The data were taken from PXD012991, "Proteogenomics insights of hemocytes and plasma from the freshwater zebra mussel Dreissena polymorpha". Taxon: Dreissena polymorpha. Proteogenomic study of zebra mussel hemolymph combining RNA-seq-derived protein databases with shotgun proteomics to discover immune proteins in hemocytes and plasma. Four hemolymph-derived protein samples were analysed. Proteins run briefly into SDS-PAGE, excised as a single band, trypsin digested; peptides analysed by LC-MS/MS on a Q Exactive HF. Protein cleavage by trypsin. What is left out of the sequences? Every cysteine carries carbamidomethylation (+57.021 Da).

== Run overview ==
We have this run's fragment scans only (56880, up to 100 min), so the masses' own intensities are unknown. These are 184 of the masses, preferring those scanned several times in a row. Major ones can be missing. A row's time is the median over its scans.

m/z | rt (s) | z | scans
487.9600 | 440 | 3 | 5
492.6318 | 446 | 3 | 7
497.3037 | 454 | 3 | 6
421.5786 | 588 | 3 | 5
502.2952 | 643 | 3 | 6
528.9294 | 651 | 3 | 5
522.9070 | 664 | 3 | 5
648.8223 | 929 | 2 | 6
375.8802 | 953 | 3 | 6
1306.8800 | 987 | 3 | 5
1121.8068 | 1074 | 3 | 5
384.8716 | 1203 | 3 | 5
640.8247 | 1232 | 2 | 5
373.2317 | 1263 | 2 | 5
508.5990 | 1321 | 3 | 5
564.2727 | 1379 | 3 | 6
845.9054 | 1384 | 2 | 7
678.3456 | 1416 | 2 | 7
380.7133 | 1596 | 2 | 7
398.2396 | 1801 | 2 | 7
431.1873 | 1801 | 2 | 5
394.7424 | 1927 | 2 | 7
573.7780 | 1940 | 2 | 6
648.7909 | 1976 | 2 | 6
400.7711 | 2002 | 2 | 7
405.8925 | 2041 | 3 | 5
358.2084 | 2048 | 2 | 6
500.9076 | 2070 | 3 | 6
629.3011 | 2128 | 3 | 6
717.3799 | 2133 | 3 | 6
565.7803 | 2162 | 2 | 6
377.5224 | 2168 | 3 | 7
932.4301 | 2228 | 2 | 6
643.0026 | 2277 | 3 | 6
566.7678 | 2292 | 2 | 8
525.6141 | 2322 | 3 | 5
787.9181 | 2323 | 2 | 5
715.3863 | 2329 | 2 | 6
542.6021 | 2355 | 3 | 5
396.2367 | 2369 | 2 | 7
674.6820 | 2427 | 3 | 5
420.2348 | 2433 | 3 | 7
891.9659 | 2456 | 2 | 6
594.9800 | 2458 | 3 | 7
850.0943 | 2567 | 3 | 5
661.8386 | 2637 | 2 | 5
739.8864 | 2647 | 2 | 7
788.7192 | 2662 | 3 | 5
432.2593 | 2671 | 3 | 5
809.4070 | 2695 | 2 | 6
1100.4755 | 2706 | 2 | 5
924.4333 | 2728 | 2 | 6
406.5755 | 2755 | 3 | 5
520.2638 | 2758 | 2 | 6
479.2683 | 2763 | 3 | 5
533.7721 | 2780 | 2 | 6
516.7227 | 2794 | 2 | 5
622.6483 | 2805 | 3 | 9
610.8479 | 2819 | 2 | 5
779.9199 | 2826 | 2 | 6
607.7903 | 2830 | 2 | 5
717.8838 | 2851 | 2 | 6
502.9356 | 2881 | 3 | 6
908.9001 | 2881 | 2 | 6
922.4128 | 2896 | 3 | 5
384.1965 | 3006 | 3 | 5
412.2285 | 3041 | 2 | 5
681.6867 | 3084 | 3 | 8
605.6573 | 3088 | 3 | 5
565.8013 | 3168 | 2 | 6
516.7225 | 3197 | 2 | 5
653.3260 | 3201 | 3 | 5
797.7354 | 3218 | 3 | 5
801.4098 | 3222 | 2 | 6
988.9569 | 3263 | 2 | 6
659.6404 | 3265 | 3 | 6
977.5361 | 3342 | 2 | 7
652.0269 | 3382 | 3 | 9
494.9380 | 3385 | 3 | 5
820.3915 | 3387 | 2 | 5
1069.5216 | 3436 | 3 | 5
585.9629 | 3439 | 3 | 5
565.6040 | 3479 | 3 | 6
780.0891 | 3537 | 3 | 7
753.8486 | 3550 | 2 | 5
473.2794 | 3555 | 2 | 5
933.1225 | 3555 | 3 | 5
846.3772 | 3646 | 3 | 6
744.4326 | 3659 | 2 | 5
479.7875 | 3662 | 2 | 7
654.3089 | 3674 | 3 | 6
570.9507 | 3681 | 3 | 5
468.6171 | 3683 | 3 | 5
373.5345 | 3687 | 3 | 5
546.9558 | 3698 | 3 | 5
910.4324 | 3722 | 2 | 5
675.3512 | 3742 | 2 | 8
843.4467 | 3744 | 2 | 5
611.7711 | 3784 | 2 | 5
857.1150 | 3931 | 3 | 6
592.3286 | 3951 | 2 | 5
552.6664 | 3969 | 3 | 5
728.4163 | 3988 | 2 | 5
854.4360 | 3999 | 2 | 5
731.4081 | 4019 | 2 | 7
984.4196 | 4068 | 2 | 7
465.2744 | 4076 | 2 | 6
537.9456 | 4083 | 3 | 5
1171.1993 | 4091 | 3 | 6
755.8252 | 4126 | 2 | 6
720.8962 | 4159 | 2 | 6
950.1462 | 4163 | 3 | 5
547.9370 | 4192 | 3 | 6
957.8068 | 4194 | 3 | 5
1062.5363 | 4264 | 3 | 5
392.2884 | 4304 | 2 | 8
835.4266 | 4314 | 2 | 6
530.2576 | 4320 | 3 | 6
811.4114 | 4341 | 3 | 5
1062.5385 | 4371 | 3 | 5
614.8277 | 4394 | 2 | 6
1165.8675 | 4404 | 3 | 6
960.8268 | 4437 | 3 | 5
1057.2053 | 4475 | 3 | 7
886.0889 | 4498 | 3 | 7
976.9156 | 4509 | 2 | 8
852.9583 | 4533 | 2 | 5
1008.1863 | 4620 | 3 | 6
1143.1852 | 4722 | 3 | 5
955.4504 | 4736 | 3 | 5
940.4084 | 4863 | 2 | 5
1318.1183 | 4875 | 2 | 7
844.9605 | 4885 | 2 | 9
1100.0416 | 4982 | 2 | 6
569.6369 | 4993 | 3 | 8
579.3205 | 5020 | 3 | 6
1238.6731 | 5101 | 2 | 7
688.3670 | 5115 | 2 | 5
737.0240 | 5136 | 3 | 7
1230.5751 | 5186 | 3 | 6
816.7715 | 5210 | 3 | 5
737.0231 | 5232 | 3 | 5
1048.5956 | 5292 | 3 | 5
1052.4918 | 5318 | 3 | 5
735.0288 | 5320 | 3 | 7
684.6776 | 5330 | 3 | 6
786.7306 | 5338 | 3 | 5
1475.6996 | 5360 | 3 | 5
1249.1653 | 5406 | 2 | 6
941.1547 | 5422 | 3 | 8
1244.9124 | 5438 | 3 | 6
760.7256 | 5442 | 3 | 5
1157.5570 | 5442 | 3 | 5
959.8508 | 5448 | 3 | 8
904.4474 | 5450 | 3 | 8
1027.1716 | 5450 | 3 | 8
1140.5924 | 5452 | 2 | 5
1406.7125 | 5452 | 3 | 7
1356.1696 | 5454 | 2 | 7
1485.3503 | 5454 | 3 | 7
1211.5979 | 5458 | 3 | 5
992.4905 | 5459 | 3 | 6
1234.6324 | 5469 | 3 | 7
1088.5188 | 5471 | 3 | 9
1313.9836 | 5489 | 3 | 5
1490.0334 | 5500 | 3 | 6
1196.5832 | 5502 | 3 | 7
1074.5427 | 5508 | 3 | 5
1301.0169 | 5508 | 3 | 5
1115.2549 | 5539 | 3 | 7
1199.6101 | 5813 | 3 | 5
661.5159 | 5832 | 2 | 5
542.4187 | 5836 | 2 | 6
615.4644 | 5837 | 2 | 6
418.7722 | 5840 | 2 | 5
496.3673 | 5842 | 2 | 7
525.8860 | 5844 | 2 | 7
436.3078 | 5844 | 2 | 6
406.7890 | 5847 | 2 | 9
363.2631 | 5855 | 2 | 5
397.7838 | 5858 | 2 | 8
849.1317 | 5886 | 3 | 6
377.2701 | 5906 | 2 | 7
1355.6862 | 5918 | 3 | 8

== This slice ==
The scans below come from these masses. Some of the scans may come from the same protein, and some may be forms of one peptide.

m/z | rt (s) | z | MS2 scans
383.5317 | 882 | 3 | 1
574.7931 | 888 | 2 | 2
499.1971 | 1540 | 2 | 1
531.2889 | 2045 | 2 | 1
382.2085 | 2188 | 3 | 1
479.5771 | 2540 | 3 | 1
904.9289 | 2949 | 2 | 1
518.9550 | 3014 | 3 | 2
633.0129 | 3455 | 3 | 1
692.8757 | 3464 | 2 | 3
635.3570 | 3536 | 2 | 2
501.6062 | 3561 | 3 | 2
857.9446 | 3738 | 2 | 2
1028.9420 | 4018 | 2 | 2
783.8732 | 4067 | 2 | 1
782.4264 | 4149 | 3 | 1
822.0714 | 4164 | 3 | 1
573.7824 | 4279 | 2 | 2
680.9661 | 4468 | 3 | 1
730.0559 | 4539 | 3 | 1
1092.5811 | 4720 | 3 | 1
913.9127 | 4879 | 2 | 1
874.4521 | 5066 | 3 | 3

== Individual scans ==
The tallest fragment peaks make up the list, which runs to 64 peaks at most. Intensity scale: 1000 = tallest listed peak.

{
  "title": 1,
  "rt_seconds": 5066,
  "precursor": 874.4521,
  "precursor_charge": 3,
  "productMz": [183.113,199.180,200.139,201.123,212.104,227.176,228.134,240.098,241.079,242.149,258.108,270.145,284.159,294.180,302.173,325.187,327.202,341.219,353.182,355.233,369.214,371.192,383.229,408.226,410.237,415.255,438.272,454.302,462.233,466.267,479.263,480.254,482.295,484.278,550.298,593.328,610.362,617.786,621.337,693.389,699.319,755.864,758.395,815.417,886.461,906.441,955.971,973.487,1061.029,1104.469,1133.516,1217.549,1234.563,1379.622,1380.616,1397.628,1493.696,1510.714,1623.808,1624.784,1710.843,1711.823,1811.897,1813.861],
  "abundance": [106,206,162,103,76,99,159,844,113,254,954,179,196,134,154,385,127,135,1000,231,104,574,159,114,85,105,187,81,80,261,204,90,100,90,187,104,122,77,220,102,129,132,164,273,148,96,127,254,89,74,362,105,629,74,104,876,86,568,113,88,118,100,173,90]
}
Candidate: EQLIQVVTSIIYTCSAGHAAANFK [very high]
Protein: Lipoxygenase domain-containing protein (DPMN_013206, A0A9D4S276)
Peak labels: 183.113 [VT-H2O internal]; 199.180 [LI-CO internal]; 200.139 [QV-CO internal]; 201.123 [VT internal]; 227.176 [LI internal]; 228.134 [QV internal]; 240.098 [b2-H2O]; 241.079 [b2-NH3]; 242.149 [QL internal]; 258.108 [b2]; 284.159 [TSI-H2O internal]; 294.180 [y2]; 302.173 [TSI internal]; 327.202 [QVV internal]; 341.219 [IQV internal]; 353.182 [b3-H2O]; 355.233 [QLI internal]; 371.192 [b3]; 408.226 [y3]; 415.255 [TSII internal]; 454.302 [LIQV internal]; 462.233 [y4-NH3]; 466.267 [b4-H2O]; 479.263 [y4]; 484.278 [b4]; 550.298 [y5]; 617.786 [y12^2]; 621.337 [y6]; 693.389 [b6-H2O]; 699.319 [y13^2]; 755.864 [y14^2]; 758.395 [y7]; 815.417 [y8]; 886.461 [y9]; 906.441 [y17^2]; 955.971 [y18^2]; 973.487 [y10]; 1061.029 [y20-NH3^2]; 1133.516 [y11]; 1217.549 [y12-NH3]; 1234.563 [y12]; 1379.622 [y13-H2O]; 1380.616 [y13-NH3]; 1397.628 [y13]; 1493.696 [y14-NH3]; 1510.714 [y14]; 1623.808 [y15]; 1710.843 [y16]; 1811.897 [y17]

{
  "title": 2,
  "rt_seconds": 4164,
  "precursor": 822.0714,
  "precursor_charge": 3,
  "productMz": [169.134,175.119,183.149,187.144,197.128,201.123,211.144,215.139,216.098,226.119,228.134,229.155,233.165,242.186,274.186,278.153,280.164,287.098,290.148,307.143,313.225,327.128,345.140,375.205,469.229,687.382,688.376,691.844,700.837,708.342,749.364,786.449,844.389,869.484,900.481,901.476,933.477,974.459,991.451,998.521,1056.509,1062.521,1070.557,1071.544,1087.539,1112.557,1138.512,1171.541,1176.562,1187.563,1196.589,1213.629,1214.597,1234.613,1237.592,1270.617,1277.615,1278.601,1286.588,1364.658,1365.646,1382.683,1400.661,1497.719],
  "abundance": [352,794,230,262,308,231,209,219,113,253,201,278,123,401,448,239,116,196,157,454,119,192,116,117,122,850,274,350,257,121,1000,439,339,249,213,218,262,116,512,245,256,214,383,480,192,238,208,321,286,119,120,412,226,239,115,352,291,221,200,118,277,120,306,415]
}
Candidate: CSKPLEEFPVTNEM(+15.99)VGNLLDR [high]
Protein: Uncharacterized protein (DPMN_109177, A0A9D4QLQ9)
Peak labels: 175.119 [y1]; 290.148 [y2]; 327.128 [TNE-H2O internal]; 345.140 [TNE internal]; 469.229 [PLEE internal]; 687.382 [y6]; 786.449 [y7]; 844.389 [b7]; 869.484 [y8-CH4SO]; 933.477 [y8]; 991.451 [b8]; 998.521 [y9-CH4SO]; 1062.521 [y9]; 1176.562 [y10]; 1187.563 [b10]; 1270.617 [b11-H2O]; 1277.615 [y11]

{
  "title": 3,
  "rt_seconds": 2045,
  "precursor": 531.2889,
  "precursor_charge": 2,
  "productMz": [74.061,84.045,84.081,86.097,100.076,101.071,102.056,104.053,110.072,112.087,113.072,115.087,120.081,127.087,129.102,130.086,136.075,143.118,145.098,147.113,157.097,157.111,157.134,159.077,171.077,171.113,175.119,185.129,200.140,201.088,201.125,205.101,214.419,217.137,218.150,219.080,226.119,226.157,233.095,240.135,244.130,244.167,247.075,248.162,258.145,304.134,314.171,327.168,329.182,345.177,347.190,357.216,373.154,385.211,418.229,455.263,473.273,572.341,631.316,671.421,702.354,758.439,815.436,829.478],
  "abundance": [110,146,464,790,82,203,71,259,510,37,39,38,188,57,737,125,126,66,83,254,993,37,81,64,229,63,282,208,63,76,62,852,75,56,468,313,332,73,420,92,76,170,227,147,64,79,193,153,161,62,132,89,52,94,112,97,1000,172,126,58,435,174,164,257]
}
Candidate: TMASVVPQTK [very high]
Protein: Uncharacterized protein (DPMN_109177, A0A9D4QLQ9)
Peak labels: 74.061 [a1]; 84.045 [immonium Q-NH3]; 84.081 [immonium K-NH3]; 101.071 [immonium Q]; 104.053 [immonium M]; 129.102 [y1-H2O]; 130.086 [y1-NH3]; 147.113 [y1]; 205.101 [a2]; 233.095 [b2]; 240.135 [ASV-H2O internal]; 248.162 [y2]; 258.145 [ASV internal]; 304.134 [b3]; 327.168 [PQT internal]; 357.216 [ASVV internal]; 373.154 [b4-H2O]; 455.263 [y4-H2O]; 473.273 [y4]; 572.341 [y5]; 758.439 [y7]; 829.478 [y8]

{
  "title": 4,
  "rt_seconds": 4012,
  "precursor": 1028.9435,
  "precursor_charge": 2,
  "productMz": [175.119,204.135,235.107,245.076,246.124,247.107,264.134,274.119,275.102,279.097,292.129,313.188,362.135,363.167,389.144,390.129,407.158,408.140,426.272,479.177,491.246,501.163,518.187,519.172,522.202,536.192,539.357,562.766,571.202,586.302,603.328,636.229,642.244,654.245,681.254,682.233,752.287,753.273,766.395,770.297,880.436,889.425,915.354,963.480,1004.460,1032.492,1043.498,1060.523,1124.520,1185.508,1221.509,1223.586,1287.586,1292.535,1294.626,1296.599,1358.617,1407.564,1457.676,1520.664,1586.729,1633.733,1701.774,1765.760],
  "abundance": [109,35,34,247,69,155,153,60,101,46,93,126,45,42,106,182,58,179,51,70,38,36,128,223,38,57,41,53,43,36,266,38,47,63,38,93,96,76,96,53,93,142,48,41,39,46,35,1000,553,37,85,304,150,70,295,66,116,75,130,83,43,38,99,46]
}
Candidate: QYDEYAYPM(+15.99)NYPSMLR [very high]
Protein: Lipoxygenase domain-containing protein (DPMN_013206, A0A9D4S276)
Peak labels: 175.119 [y1]; 235.107 [YA internal]; 245.076 [DE internal]; 264.134 [a2]; 274.119 [b2-H2O]; 275.102 [b2-NH3]; 279.097 [YD internal]; 292.129 [b2]; 389.144 [b3-H2O]; 390.129 [b3-NH3]; 407.158 [b3]; 408.140 [YDE internal]; 479.177 [DEYA internal]; 518.187 [b4-H2O]; 519.172 [b4-NH3]; 522.202 [YPM(+15.99)N internal]; 536.192 [b4]; 562.766 [y9^2]; 571.202 [YDEY internal]; 586.302 [y5-NH3]; 603.328 [y5]; 681.254 [b5-H2O]; 682.233 [b5-NH3]; 752.287 [b6-H2O]; 753.273 [b6-NH3]; 766.395 [y6]; 770.297 [b6]; 880.436 [y7]; 915.354 [b7-H2O]; 1060.523 [y9-CH4SO]; 1124.520 [y9]; 1223.586 [y10-CH4SO]; 1287.586 [y10]; 1294.626 [y11-CH4SO]; 1358.617 [y11]; 1586.729 [y13-CH4SO]; 1765.760 [y14]

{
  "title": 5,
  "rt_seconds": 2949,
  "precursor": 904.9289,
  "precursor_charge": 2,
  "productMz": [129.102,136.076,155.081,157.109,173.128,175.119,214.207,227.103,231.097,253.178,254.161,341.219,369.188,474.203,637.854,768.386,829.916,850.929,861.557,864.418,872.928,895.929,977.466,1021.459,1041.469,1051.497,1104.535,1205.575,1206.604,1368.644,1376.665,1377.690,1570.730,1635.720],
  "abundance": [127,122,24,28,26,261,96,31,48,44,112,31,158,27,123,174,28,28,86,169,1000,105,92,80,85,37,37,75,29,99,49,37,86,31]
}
Candidate: RPDM(+15.99)ELPADTYLTDR [high]
Protein: Uncharacterized protein (DPMN_109177, A0A9D4QLQ9)
Peak labels: 136.076 [immonium Y]; 157.109 [y1-H2O]; 175.119 [y1]; 254.161 [b2]; 369.188 [b3]; 768.386 [y6]; 872.928 [parent-CH4SO^2]; 895.929 [parent-H2O^2]; 977.466 [b9-CH4SO]; 1041.469 [b9]; 1051.497 [y9]; 1376.665 [y12-CH4SO]; 1570.730 [b14-CH4SO]; 1635.720 [y14-NH3]

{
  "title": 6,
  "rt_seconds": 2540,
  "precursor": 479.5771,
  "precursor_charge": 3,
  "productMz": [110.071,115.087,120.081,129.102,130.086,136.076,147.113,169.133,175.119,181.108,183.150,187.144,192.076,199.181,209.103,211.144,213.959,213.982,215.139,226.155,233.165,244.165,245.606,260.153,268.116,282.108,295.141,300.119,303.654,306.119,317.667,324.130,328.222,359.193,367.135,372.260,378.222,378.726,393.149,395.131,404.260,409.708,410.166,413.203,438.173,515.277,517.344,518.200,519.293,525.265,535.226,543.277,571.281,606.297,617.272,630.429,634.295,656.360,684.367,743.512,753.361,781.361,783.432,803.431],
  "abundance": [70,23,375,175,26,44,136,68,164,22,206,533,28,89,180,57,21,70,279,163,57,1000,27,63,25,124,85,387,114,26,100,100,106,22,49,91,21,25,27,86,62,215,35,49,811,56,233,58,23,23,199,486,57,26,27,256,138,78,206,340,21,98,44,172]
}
Candidate: AHDNPVFLPSDPK [very high]
Protein: Lipoxygenase domain-containing protein (DPMN_013206, A0A9D4S276)
Peak labels: 110.071 [immonium H]; 120.081 [immonium F]; 129.102 [y1-H2O]; 130.086 [y1-NH3]; 147.113 [y1]; 181.108 [a2]; 183.150 [LP-CO internal]; 209.103 [b2]; 211.144 [LP internal]; 226.155 [y2-H2O]; 244.165 [y2]; 268.116 [b5^2]; 282.108 [PSD-H2O internal]; 300.119 [PSD internal]; 306.119 [b3-H2O]; 324.130 [b3]; 359.193 [y3]; 367.135 [HDN internal]; 413.203 [LPSD internal]; 438.173 [b4]; 518.200 [b5-NH3]; 525.265 [y5-H2O]; 535.226 [b5]; 543.277 [y5]; 606.297 [y11-NH3^2]; 617.272 [b6-NH3]; 634.295 [b6]; 656.360 [y6]; 781.361 [b7]; 803.431 [y7]

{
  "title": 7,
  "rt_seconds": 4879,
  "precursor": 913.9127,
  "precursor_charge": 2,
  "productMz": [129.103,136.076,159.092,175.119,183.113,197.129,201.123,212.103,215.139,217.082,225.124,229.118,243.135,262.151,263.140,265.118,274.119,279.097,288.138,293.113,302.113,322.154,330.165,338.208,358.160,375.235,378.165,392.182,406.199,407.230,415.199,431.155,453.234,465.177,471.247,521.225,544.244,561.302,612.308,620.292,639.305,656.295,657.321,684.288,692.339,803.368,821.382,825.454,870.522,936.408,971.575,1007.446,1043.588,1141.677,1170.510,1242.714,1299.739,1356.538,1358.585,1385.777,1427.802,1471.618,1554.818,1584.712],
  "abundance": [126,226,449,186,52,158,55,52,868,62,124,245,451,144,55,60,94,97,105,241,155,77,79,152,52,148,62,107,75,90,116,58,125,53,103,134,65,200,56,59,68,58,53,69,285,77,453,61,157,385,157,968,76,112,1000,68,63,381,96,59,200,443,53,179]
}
Candidate: EILDWYADEMGEISR [high]
Protein: Uncharacterized protein (DPMN_109177, A0A9D4QLQ9)
Peak labels: 136.076 [immonium Y]; 159.092 [immonium W]; 175.119 [y1]; 183.113 [IS-H2O internal]; 201.123 [IS internal]; 215.139 [a2]; 225.124 [b2-H2O]; 229.118 [LD internal]; 243.135 [b2]; 262.151 [y2]; 274.119 [DW-CO internal]; 302.113 [DW internal]; 330.165 [EIS internal]; 338.208 [b3-H2O]; 375.235 [y3]; 415.199 [LDW internal]; 453.234 [b4-H2O]; 465.177 [DWY internal]; 471.247 [b4]; 561.302 [y5]; 657.321 [b5]; 692.339 [y6]; 803.368 [y7-H2O]; 821.382 [y7]; 936.408 [y8]; 1007.446 [y9]; 1170.510 [y10]; 1471.618 [y12]; 1584.712 [y13]

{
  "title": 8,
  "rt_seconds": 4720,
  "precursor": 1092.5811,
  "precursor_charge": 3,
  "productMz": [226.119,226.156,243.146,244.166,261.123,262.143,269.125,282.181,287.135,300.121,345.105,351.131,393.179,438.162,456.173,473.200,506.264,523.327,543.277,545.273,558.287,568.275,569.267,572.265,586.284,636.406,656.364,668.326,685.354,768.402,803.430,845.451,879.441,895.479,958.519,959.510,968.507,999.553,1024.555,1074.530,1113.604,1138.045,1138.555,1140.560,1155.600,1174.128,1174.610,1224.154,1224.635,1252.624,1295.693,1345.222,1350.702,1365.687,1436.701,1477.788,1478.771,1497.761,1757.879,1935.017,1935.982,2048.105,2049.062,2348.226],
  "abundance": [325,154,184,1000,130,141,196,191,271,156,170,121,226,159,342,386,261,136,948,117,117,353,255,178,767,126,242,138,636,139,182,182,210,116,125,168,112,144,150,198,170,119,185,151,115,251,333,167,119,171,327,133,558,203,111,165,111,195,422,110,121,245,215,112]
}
Candidate: N(+0.98)DNKIVPIAIQLFQDKAHDNPVFLPSDPK isolated at M+1 [low] / NDN(+0.98)KIVPIAIQLFQDKAHDNPVFLPSDPK isolated at M+1 [low]
Protein: Lipoxygenase domain-containing protein (DPMN_013206, A0A9D4S276)
Peak labels for the first candidate: 226.156 [y2-H2O]; 243.146 [NK internal]; 244.166 [y2]; 282.181 [PIA internal]; 300.121 [PSD internal]; 345.105 [b3]; 456.173 [b4-NH3]; 473.200 [b4]; 523.327 [PIAIQ internal]; 543.277 [y5]; 558.287 [a5]; 568.275 [b5-H2O]; 586.284 [b5]; 636.406 [PIAIQL internal]; 656.364 [y6]; 668.326 [b6-NH3]; 685.354 [b6]; 803.430 [y7]; 999.553 [y9]; 1113.604 [y10]; 1295.693 [y23^2]; 1345.222 [y24^2]; 1365.687 [y12]

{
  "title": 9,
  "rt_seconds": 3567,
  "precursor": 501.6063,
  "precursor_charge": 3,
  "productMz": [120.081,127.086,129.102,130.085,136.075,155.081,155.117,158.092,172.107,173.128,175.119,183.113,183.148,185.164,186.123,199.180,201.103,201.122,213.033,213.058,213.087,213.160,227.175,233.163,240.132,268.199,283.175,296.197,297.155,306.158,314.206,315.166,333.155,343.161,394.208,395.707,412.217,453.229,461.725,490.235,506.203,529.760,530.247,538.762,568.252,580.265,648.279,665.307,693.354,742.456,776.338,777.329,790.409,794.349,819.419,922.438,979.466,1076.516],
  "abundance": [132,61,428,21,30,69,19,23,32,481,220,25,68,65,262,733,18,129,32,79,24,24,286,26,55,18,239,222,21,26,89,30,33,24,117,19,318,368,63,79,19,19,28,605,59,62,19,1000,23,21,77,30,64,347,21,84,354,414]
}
Candidate: ILSIPGKEPDFMR [very high]
Protein: Uncharacterized protein (DPMN_109177, A0A9D4QLQ9)
Peak labels: 120.081 [immonium F]; 127.086 [PG-CO internal]; 155.081 [PG internal]; 158.092 [y1-NH3]; 173.128 [LS-CO internal]; 175.119 [y1]; 183.113 [LS-H2O internal]; 186.123 [GK internal]; 199.180 [a2]; 201.122 [LS internal]; 213.087 [PD internal]; 227.175 [b2]; 283.175 [PGK internal]; 296.197 [b3-H2O]; 297.155 [GKE-H2O internal]; 306.158 [y2]; 314.206 [b3]; 315.166 [GKE internal]; 333.155 [y5^2]; 412.217 [PGKE internal]; 453.229 [y3]; 461.725 [y7^2]; 490.235 [y8^2]; 529.760 [y9-H2O^2]; 530.247 [y9-NH3^2]; 538.762 [y9^2]; 568.252 [y4]; 648.279 [y5-NH3]; 665.307 [y5]; 776.338 [y6-H2O]; 777.329 [y6-NH3]; 794.349 [y6]; 922.438 [y7]; 979.466 [y8]; 1076.516 [y9]

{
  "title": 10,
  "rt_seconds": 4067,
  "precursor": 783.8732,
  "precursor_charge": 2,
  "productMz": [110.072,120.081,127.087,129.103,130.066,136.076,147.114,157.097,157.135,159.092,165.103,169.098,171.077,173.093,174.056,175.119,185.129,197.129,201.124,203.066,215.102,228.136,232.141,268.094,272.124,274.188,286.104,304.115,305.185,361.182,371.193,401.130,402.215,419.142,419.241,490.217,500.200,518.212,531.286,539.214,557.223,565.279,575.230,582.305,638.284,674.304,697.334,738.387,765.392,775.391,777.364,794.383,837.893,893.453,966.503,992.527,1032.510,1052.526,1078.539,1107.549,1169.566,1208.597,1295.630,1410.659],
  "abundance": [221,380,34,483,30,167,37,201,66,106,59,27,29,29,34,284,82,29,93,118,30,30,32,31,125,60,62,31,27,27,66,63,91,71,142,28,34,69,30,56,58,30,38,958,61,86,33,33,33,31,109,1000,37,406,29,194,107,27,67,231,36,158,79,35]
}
Candidate: GVDSTDVVPDYPFR [very high]
Protein: Lipoxygenase domain-containing protein (DPMN_013206, A0A9D4S276)
Peak labels: 120.081 [immonium F]; 129.103 [a2]; 136.076 [immonium Y]; 157.097 [b2]; 175.119 [y1]; 197.129 [VP internal]; 203.066 [DS internal]; 215.102 [VD internal]; 272.124 [b3]; 286.104 [DST-H2O internal]; 304.115 [DST internal]; 402.215 [y3-NH3]; 419.142 [DSTD internal]; 419.241 [y3]; 557.223 [b6-H2O]; 565.279 [y4-NH3]; 575.230 [b6]; 582.305 [y4]; 674.304 [b7]; 697.334 [y5]; 777.364 [y6-NH3]; 794.383 [y6]; 893.453 [y7]; 992.527 [y8]; 1107.549 [y9]; 1208.597 [y10]; 1295.630 [y11]; 1410.659 [y12]

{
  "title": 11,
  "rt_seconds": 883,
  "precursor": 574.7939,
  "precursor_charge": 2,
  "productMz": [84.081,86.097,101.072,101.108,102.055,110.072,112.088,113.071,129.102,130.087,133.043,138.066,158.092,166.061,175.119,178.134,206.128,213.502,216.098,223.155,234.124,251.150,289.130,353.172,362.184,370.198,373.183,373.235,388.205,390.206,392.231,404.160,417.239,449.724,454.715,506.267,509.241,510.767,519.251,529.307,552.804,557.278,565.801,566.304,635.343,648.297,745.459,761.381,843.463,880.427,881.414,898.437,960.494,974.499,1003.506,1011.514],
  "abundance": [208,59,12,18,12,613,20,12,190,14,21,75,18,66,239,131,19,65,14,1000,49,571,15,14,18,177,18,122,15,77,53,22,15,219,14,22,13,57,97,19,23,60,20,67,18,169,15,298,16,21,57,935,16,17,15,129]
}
Candidate: HIHLEESQR [very high]
Protein: Uncharacterized protein (DPMN_109177, A0A9D4QLQ9)
Peak labels: 86.097 [immonium L/I]; 101.072 [immonium Q]; 102.055 [immonium E]; 110.072 [immonium H]; 112.088 [immonium R-NH3]; 158.092 [y1-NH3]; 175.119 [y1]; 216.098 [SQ internal]; 223.155 [a2]; 251.150 [b2]; 370.198 [b3-H2O]; 373.183 [y3-NH3]; 388.205 [b3]; 390.206 [y3]; 449.724 [y7^2]; 506.267 [y8^2]; 519.251 [y4]; 648.297 [y5]; 761.381 [y6]; 880.427 [y7-H2O]; 881.414 [y7-NH3]; 898.437 [y7]; 1011.514 [y8]

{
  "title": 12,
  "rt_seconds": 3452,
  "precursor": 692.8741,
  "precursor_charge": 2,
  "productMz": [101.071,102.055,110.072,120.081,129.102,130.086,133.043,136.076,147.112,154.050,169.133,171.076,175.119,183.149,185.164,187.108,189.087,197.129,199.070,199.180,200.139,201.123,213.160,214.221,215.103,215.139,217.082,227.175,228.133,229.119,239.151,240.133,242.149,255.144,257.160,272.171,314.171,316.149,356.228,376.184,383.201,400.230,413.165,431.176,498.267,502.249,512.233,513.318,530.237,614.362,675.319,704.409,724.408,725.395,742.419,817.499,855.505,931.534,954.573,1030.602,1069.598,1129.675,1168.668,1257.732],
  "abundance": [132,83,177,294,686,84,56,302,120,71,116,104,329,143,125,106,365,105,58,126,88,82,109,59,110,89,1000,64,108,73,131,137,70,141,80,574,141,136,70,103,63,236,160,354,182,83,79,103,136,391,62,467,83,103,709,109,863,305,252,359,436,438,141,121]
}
Candidate: SEVDVIQTIQPR [very high]
Protein: Lipoxygenase domain-containing protein (DPMN_013206, A0A9D4S276)
Peak labels: 101.071 [immonium Q]; 102.055 [immonium E]; 175.119 [y1]; 185.164 [VI-CO internal]; 187.108 [VD-CO internal]; 189.087 [a2]; 197.129 [TI-H2O internal]; 199.070 [b2-H2O]; 201.123 [EV-CO internal]; 213.160 [VI internal]; 215.103 [VD internal]; 215.139 [TI internal]; 217.082 [b2]; 229.119 [EV internal]; 242.149 [IQ internal]; 255.144 [y2-NH3]; 272.171 [y2]; 314.171 [VDV internal]; 316.149 [b3]; 383.201 [y3-NH3]; 400.230 [y3]; 413.165 [b4-H2O]; 431.176 [b4]; 512.233 [b5-H2O]; 513.318 [y4]; 614.362 [y5]; 724.408 [y6-H2O]; 725.395 [y6-NH3]; 742.419 [y6]; 855.505 [y7]; 954.573 [y8]; 1069.598 [y9]; 1168.668 [y10]

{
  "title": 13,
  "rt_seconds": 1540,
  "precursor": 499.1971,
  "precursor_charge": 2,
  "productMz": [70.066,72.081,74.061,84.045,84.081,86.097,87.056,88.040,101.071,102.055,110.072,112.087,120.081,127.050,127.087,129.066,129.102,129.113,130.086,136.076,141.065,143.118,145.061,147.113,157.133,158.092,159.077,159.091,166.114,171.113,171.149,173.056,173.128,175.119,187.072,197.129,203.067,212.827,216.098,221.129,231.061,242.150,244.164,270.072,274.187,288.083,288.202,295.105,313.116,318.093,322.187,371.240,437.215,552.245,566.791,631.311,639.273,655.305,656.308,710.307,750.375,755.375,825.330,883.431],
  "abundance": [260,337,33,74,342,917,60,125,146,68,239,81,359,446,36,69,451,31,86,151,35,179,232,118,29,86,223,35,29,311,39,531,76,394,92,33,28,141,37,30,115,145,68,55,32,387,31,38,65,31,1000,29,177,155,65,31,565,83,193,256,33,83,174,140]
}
Candidate: GDDASDDFR [very high]
Protein: Uncharacterized protein (DPMN_109177, A0A9D4QLQ9)
Peak labels: 88.040 [immonium D]; 112.087 [immonium R-NH3]; 120.081 [immonium F]; 129.113 [immonium R]; 145.061 [a2]; 158.092 [y1-NH3]; 173.056 [b2]; 175.119 [y1]; 270.072 [b3-H2O]; 288.083 [b3]; 318.093 [SDD internal]; 322.187 [y2]; 437.215 [y3]; 552.245 [y4]; 639.273 [y5]; 710.307 [y6]; 825.330 [y7]

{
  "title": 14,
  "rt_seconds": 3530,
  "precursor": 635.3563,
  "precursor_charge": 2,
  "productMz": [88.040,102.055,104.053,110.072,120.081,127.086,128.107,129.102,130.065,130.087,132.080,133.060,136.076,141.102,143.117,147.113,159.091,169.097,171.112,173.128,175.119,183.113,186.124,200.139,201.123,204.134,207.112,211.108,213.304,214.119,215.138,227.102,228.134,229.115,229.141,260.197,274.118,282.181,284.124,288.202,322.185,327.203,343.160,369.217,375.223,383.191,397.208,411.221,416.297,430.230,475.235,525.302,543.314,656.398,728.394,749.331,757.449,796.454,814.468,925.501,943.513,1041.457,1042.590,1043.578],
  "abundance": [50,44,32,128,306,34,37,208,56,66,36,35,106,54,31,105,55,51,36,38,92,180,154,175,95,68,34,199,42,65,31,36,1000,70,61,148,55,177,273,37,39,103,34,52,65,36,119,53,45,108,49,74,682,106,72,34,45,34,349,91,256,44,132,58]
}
Candidate: LNVEGTLPADLK [very high]
Protein: Lipoxygenase domain-containing protein (DPMN_013206, A0A9D4S276)
Peak labels: 88.040 [immonium D]; 102.055 [immonium E]; 129.102 [y1-H2O]; 130.087 [y1-NH3]; 141.102 [PA-CO internal]; 147.113 [y1]; 169.097 [PA internal]; 186.124 [NV-CO internal]; 200.139 [a2]; 211.108 [b2-NH3]; 214.119 [NV internal]; 215.138 [TL internal]; 228.134 [b2]; 260.197 [y2]; 282.181 [LPA internal]; 284.124 [PAD internal]; 327.203 [b3]; 343.160 [NVE internal]; 375.223 [y3]; 397.208 [LPAD internal]; 525.302 [y5-H2O]; 543.314 [y5]; 656.398 [y6]; 757.449 [y7]; 796.454 [y8-H2O]; 814.468 [y8]; 925.501 [y9-H2O]; 943.513 [y9]

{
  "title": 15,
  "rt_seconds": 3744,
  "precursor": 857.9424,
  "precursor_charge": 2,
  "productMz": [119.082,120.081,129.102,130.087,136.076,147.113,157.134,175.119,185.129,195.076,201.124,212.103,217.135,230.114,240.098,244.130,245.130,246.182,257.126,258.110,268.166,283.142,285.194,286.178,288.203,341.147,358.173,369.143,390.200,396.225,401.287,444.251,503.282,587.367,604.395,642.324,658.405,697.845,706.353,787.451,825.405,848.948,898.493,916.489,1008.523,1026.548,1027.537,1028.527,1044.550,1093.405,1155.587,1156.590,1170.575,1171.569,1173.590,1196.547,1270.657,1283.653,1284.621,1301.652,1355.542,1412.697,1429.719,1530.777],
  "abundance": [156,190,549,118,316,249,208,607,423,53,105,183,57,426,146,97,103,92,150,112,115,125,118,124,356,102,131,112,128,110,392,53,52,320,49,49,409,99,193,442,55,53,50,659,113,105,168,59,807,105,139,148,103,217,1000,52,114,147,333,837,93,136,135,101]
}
Candidate: LATQQEQEEAWIIR [very high]
Protein: Uncharacterized protein (DPMN_109177, A0A9D4QLQ9)
Peak labels: 157.134 [a2]; 175.119 [y1]; 185.129 [b2]; 212.103 [TQ-H2O internal]; 230.114 [TQ internal]; 240.098 [QE-H2O internal]; 257.126 [QQ internal]; 258.110 [QE internal]; 268.166 [b3-H2O]; 286.178 [b3]; 288.203 [y2]; 358.173 [TQQ internal]; 396.225 [b4-H2O]; 401.287 [y3]; 587.367 [y4]; 642.324 [y10-H2O^2]; 658.405 [y5]; 706.353 [y11-H2O^2]; 787.451 [y6]; 916.489 [y7]; 1026.548 [y8-H2O]; 1044.550 [y8]; 1155.587 [y9-H2O]; 1156.590 [y9-H2O 13C]; 1173.590 [y9]; 1284.621 [y10-NH3]; 1301.652 [y10]; 1429.719 [y11]

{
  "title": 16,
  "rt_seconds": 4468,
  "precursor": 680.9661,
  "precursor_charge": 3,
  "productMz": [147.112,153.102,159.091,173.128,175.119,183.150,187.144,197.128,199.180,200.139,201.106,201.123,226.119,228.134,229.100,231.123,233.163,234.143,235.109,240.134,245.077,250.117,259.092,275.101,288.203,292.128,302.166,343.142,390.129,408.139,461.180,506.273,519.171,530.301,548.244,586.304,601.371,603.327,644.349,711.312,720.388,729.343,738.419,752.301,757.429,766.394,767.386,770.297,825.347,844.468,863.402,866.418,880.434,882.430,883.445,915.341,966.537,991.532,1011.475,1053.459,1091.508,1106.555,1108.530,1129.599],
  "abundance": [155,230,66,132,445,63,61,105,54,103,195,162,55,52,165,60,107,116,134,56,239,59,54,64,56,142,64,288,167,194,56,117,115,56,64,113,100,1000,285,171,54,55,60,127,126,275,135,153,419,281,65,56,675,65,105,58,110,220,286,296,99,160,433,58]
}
Relative to scan 4, the neutral mass is about 16.00 Da lighter. Shared peaks include that scan's b2, b6, y1, y5, y6 and y7. Moved by the same mass: that scan's y9 to 1108.530.
Candidate: QYDEYAYPMNYPSMLR [very high]
Protein: Lipoxygenase domain-containing protein (DPMN_013206, A0A9D4S276)
Peak labels: 175.119 [y1]; 201.106 [PM-CO internal]; 229.100 [PM internal]; 235.109 [YA internal]; 245.077 [DE internal]; 275.101 [b2-NH3]; 288.203 [y2]; 292.128 [b2]; 302.166 [y5^2]; 343.142 [PMN internal]; 390.129 [b3-NH3]; 408.139 [YDE internal]; 506.273 [y4]; 519.171 [b4-NH3]; 586.304 [y5-NH3]; 603.327 [y5]; 766.394 [y6]; 770.297 [b6]; 863.402 [y7-NH3]; 880.434 [y7]; 1011.475 [y8]; 1091.508 [y9-NH3]; 1108.530 [y9]

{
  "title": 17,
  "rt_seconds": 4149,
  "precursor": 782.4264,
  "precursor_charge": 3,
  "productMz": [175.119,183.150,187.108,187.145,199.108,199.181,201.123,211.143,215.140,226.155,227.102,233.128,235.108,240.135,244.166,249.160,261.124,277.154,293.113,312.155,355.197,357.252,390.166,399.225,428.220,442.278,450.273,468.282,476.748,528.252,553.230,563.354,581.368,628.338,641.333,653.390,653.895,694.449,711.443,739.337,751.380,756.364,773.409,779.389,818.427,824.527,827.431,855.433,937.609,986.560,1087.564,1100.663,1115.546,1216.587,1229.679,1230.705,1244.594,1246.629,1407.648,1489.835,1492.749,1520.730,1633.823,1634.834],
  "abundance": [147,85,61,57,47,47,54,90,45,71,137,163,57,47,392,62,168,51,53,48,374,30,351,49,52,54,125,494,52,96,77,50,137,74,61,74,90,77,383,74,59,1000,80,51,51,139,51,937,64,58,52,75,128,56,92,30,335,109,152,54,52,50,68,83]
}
Candidate: RNEQLDVPYEYLLPEKIPK isolated at M+1 [very high]
Protein: Uncharacterized protein (DPMN_109177, A0A9D4QLQ9)
Peak labels: 183.150 [LP-CO internal]; 199.108 [PE-CO internal]; 211.143 [LP internal]; 226.155 [y2-H2O]; 227.102 [PE internal]; 233.128 [PY-CO internal]; 244.166 [y2]; 249.160 [YL-CO internal]; 261.124 [PY internal]; 277.154 [YL internal]; 293.113 [YE internal]; 312.155 [DVP internal]; 355.197 [PEK internal]; 357.252 [y3]; 390.166 [PYE internal]; 428.220 [b7^2]; 468.282 [LPEK internal]; 476.748 [b8^2]; 528.252 [b4]; 553.230 [PYEY internal]; 641.333 [b5]; 711.443 [y6]; 739.337 [b6-NH3]; 756.364 [b6]; 824.527 [y7]; 855.433 [b7]; 937.609 [y8]; 1100.663 [y9]; 1115.546 [b9]; 1244.594 [b10]; 1407.648 [b11]; 1489.835 [y12]; 1492.749 [a12]; 1520.730 [b12]; 1633.823 [b13]; 1634.834 [b13 13C]

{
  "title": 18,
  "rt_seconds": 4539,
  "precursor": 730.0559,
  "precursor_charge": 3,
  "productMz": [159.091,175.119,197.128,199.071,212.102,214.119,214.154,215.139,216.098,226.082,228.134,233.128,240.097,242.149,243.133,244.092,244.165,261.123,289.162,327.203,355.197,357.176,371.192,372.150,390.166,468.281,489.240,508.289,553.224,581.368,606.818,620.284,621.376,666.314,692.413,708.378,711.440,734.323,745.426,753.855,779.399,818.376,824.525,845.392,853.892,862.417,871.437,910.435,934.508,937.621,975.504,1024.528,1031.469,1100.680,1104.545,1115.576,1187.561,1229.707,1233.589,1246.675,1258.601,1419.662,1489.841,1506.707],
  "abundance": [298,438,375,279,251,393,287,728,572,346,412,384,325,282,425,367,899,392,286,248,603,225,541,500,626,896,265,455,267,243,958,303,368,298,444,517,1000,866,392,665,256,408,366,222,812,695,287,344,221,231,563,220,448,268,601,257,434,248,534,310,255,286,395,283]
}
Candidate: NEQLDVPYEYLLPEKIPK [very high]
Protein: Uncharacterized protein (DPMN_109177, A0A9D4QLQ9)
Peak labels: 216.098 [a2]; 226.082 [b2-H2O]; 244.092 [b2]; 244.165 [y2]; 355.197 [PEK internal]; 357.176 [QLD internal]; 372.150 [b3]; 390.166 [PYE internal]; 468.281 [LPEK internal]; 666.314 [PYEYL internal]; 711.440 [y6]; 745.426 [y12^2]; 779.399 [PYEYLL internal]; 824.525 [y7]; 937.621 [y8]; 1100.680 [y9]; 1229.707 [y10]; 1489.841 [y12]
Likely interfering peptide: LEQLAESWEELKNMAENR (3+, m/z 730.68): 175.119 [y1]; 243.133 [b2]; 289.162 [y2]; 371.192 [b3]; 489.240 [y4]; 620.284 [y5]; 734.323 [y6]; 862.417 [y7]; 975.504 [y8]; 1104.545 [y9]; 1233.589 [y10]; 1419.662 [y11]; 1506.707 [y12]

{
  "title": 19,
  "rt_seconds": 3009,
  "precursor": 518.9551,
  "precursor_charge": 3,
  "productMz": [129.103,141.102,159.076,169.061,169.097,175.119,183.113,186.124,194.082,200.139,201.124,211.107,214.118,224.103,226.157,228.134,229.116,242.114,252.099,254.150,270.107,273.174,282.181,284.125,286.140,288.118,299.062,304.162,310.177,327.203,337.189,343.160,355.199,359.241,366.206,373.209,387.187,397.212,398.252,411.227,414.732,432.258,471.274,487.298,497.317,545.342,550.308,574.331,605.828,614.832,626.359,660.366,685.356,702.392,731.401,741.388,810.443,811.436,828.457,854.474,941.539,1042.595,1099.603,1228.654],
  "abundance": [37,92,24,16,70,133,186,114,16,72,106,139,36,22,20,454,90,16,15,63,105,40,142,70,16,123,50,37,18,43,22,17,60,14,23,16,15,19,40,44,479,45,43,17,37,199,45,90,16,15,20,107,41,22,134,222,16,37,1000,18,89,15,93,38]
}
Relative to scan 14, the neutral mass is about 285.15 Da heavier. Shared peaks include that scan's b2 and b3. Moved by the same mass: scan 14's y1 to 432.258 (y3 here), y2 to 545.342 (y4 here), y3 to 660.366 (y5 here), y5 to 828.457 (y7 here), y6 to 941.539 (y8 here).
Candidate: LNVEGTLPADLKER [very high]
Protein: Lipoxygenase domain-containing protein (DPMN_013206, A0A9D4S276)
Peak labels: 141.102 [PA-CO internal]; 159.076 [GT internal]; 169.097 [PA internal]; 175.119 [y1]; 186.124 [NV-CO internal]; 200.139 [a2]; 201.124 [VE-CO internal]; 211.107 [b2-NH3]; 214.118 [NV internal]; 228.134 [b2]; 229.116 [VE internal]; 270.107 [EGT-H2O internal]; 273.174 [y4^2]; 282.181 [LPA internal]; 284.125 [PAD internal]; 286.140 [VEG internal]; 288.118 [EGT internal]; 304.162 [y2]; 310.177 [b3-NH3]; 327.203 [b3]; 343.160 [NVE internal]; 366.206 [y6^2]; 387.187 [VEGT internal]; 414.732 [y7^2]; 432.258 [y3]; 471.274 [y8^2]; 545.342 [y4]; 550.308 [y10^2]; 605.828 [y11-H2O^2]; 614.832 [y11^2]; 660.366 [y5]; 731.401 [y6]; 810.443 [y7-H2O]; 811.436 [y7-NH3]; 828.457 [y7]; 941.539 [y8]; 1042.595 [y9]; 1099.603 [y10]; 1228.654 [y11]
Likely interfering peptide: RLQVEDLQSQLAR (3+, m/z 519.29): 359.241 [y3]; 398.252 [b3]; 487.298 [y4]; 497.317 [b4]; 574.331 [y5]; 626.359 [b5]; 702.392 [y6]; 741.388 [b6]; 854.474 [b7]

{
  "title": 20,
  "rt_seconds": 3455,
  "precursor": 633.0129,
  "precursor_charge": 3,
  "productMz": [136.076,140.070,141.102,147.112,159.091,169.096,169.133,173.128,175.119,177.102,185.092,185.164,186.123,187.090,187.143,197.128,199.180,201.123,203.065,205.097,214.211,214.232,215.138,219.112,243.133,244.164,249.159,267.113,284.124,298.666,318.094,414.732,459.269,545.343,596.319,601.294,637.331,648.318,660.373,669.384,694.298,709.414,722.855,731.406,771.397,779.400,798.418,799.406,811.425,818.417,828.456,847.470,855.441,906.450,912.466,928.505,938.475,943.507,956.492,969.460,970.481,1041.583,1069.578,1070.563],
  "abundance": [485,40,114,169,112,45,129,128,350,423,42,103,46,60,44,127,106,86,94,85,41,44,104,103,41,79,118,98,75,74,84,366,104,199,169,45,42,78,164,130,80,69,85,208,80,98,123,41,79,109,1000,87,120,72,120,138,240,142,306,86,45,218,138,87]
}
Compared with scan 19, this peptide measures about 342.17 Da heavier. Shared peaks include that scan's y1, y4, y5, y6, y7 and y7^2. Shifted by that mass: scan 19's b3 to 669.384 (b5 here).
Candidate: WRLNVEGTLPADLKER [very high]
Protein: Lipoxygenase domain-containing protein (DPMN_013206, A0A9D4S276)
Peak labels: 141.102 [PA-CO internal]; 159.091 [immonium W]; 169.096 [PA internal]; 175.119 [y1]; 187.143 [TL-CO internal]; 197.128 [TL-H2O internal]; 215.138 [TL internal]; 284.124 [PAD internal]; 414.732 [y7^2]; 545.343 [y4]; 660.373 [y5]; 669.384 [b5]; 731.406 [y6]; 798.418 [b6]; 811.425 [y7-NH3]; 828.456 [y7]; 847.470 [y15-NH3^2]; 855.441 [b7]; 928.505 [a8]; 938.475 [b8-H2O]; 956.492 [b8]; 1041.583 [a9]; 1069.578 [b9]

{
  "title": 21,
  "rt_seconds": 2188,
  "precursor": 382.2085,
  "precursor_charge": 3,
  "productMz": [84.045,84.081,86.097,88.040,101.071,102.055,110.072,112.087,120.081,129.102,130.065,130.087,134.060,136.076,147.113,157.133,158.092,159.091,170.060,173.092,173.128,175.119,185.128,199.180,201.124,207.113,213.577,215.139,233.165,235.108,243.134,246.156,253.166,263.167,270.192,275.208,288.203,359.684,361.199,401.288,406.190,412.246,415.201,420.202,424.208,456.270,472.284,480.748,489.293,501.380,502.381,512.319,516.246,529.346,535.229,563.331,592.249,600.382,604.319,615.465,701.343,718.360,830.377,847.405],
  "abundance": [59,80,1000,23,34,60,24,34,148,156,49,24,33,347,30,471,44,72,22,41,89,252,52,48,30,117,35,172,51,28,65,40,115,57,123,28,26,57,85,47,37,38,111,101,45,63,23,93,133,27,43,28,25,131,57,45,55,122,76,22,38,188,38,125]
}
Candidate: AILENDKWR [very high]
Protein: Uncharacterized protein (DPMN_109177, A0A9D4QLQ9)
Peak labels: 84.045 [immonium E-H2O]; 84.081 [immonium K-NH3]; 86.097 [immonium L/I]; 88.040 [immonium D]; 102.055 [immonium E]; 112.087 [immonium R-NH3]; 157.133 [a2]; 158.092 [y1-NH3]; 159.091 [immonium W]; 175.119 [y1]; 185.128 [b2]; 215.139 [LE-CO internal]; 243.134 [LE internal]; 359.684 [y5^2]; 361.199 [y2]; 415.201 [y6-H2O^2]; 424.208 [y6^2]; 480.748 [y7^2]; 489.293 [y3]; 604.319 [y4]; 718.360 [y5]; 830.377 [y6-NH3]; 847.405 [y6]

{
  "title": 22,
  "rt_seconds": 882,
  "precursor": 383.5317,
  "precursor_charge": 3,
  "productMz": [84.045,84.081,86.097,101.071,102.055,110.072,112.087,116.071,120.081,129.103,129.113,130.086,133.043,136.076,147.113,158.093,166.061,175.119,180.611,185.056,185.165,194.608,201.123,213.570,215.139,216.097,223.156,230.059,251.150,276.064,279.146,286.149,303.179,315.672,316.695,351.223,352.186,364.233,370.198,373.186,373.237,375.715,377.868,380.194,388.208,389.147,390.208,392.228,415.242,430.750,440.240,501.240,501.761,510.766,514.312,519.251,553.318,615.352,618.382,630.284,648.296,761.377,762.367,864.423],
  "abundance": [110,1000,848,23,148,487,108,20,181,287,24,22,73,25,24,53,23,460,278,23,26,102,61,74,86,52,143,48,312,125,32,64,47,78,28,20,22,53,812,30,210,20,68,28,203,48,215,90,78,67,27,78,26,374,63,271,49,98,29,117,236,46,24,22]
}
The same neutral mass as scan 11, in a different charge state and at about the same time. Recurring here: that scan's b2, b3, y1, y3, y4, y5 and y6.
Candidate: HIHLEESQR [very high]
Protein: Uncharacterized protein (DPMN_109177, A0A9D4QLQ9)
Peak labels: 84.045 [immonium E-H2O]; 86.097 [immonium L/I]; 101.071 [immonium Q]; 102.055 [immonium E]; 110.072 [immonium H]; 112.087 [immonium R-NH3]; 129.113 [immonium R]; 158.093 [y1-NH3]; 175.119 [y1]; 194.608 [b3^2]; 216.097 [SQ internal]; 223.156 [a2]; 251.150 [b2]; 286.149 [y2-NH3]; 303.179 [y2]; 315.672 [b5^2]; 364.233 [IHL internal]; 370.198 [b3-H2O]; 373.186 [y3-NH3]; 380.194 [b6^2]; 388.208 [b3]; 390.208 [y3]; 501.240 [y4-H2O]; 519.251 [y4]; 630.284 [y5-H2O]; 648.296 [y5]; 761.377 [y6]

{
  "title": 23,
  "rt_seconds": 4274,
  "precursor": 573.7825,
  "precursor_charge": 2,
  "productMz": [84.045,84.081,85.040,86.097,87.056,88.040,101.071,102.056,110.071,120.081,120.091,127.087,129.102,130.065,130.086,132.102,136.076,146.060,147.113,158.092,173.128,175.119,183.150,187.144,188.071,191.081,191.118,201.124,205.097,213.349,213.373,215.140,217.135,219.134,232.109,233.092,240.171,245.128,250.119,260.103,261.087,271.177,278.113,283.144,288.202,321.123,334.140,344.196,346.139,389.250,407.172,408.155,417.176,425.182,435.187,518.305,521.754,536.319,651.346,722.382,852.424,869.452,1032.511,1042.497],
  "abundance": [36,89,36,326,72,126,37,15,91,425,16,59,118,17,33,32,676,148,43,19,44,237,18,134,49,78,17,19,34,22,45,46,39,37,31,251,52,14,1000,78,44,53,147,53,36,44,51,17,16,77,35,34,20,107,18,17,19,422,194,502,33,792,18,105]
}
Candidate: NYFADFTIR [very high]
Protein: Uncharacterized protein (DPMN_109177, A0A9D4QLQ9)
Peak labels: 86.097 [immonium L/I]; 87.056 [a1]; 88.040 [immonium D]; 120.081 [immonium F]; 136.076 [immonium Y]; 158.092 [y1-NH3]; 175.119 [y1]; 187.144 [TI-CO internal]; 215.140 [TI internal]; 250.119 [a2]; 260.103 [b2-H2O]; 261.087 [b2-NH3]; 271.177 [y2-NH3]; 278.113 [b2]; 288.202 [y2]; 334.140 [FAD internal]; 389.250 [y3]; 407.172 [b3-H2O]; 408.155 [b3-NH3]; 425.182 [b3]; 435.187 [ADFT internal]; 518.305 [y4-H2O]; 536.319 [y4]; 651.346 [y5]; 722.382 [y6]; 852.424 [y7-NH3]; 869.452 [y7]; 1032.511 [y8]

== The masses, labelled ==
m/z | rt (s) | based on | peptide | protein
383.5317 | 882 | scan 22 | HIHLEESQR | Uncharacterized protein (A0A9D4QLQ9)
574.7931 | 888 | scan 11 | HIHLEESQR | Uncharacterized protein (A0A9D4QLQ9)
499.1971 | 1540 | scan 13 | GDDASDDFR | Uncharacterized protein (A0A9D4QLQ9)
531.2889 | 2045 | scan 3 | TMASVVPQTK | Uncharacterized protein (A0A9D4QLQ9)
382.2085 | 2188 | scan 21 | AILENDKWR | Uncharacterized protein (A0A9D4QLQ9)
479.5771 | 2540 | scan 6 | AHDNPVFLPSDPK | Lipoxygenase domain-containing protein (A0A9D4S276)
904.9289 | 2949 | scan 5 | RPDM(+15.99)ELPADTYLTDR | Uncharacterized protein (A0A9D4QLQ9)
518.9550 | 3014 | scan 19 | LNVEGTLPADLKER | Lipoxygenase domain-containing protein (A0A9D4S276)
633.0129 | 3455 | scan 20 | WRLNVEGTLPADLKER | Lipoxygenase domain-containing protein (A0A9D4S276)
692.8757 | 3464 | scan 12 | SEVDVIQTIQPR | Lipoxygenase domain-containing protein (A0A9D4S276)
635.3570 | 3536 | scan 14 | LNVEGTLPADLK | Lipoxygenase domain-containing protein (A0A9D4S276)
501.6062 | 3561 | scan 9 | ILSIPGKEPDFMR | Uncharacterized protein (A0A9D4QLQ9)
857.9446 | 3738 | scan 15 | LATQQEQEEAWIIR | Uncharacterized protein (A0A9D4QLQ9)
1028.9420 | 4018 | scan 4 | QYDEYAYPM(+15.99)NYPSMLR | Lipoxygenase domain-containing protein (A0A9D4S276)
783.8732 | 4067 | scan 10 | GVDSTDVVPDYPFR | Lipoxygenase domain-containing protein (A0A9D4S276)
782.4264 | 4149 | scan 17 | RNEQLDVPYEYLLPEKIPK isolated at M+1 | Uncharacterized protein (A0A9D4QLQ9)
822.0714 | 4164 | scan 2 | CSKPLEEFPVTNEM(+15.99)VGNLLDR | Uncharacterized protein (A0A9D4QLQ9)
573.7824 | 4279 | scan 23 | NYFADFTIR | Uncharacterized protein (A0A9D4QLQ9)
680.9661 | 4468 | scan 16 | QYDEYAYPMNYPSMLR | Lipoxygenase domain-containing protein (A0A9D4S276)
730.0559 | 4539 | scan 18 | NEQLDVPYEYLLPEKIPK | Uncharacterized protein (A0A9D4QLQ9)
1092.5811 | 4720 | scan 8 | N(+0.98)DNKIVPIAIQLFQDKAHDNPVFLPSDPK isolated at M+1 (uncertain) | Lipoxygenase domain-containing protein (A0A9D4S276)
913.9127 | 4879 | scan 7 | EILDWYADEMGEISR | Uncharacterized protein (A0A9D4QLQ9)
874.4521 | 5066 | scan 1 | EQLIQVVTSIIYTCSAGHAAANFK | Lipoxygenase domain-containing protein (A0A9D4S276)

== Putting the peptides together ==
- Scans 1, 4, 6, 8, 10, 12, 14, 16, 19 and 20: 9 peptides of Lipoxygenase domain-containing protein (DPMN_013206, A0A9D4S276). These scans cover residues 246-274, 373-402, 468-507 and 518-529 of its 607 residues.
- Scans 2, 3, 5, 7, 9, 11, 13, 15, 17, 18, 21, 22 and 23: 12 peptides of Uncharacterized protein (DPMN_109177, A0A9D4QLQ9). These scans cover residues 103-111, 219-247, 489-497, 565-574, 578-586, 607-627, 782-803, 991-1005 and 1010-1028 of its 1032 residues.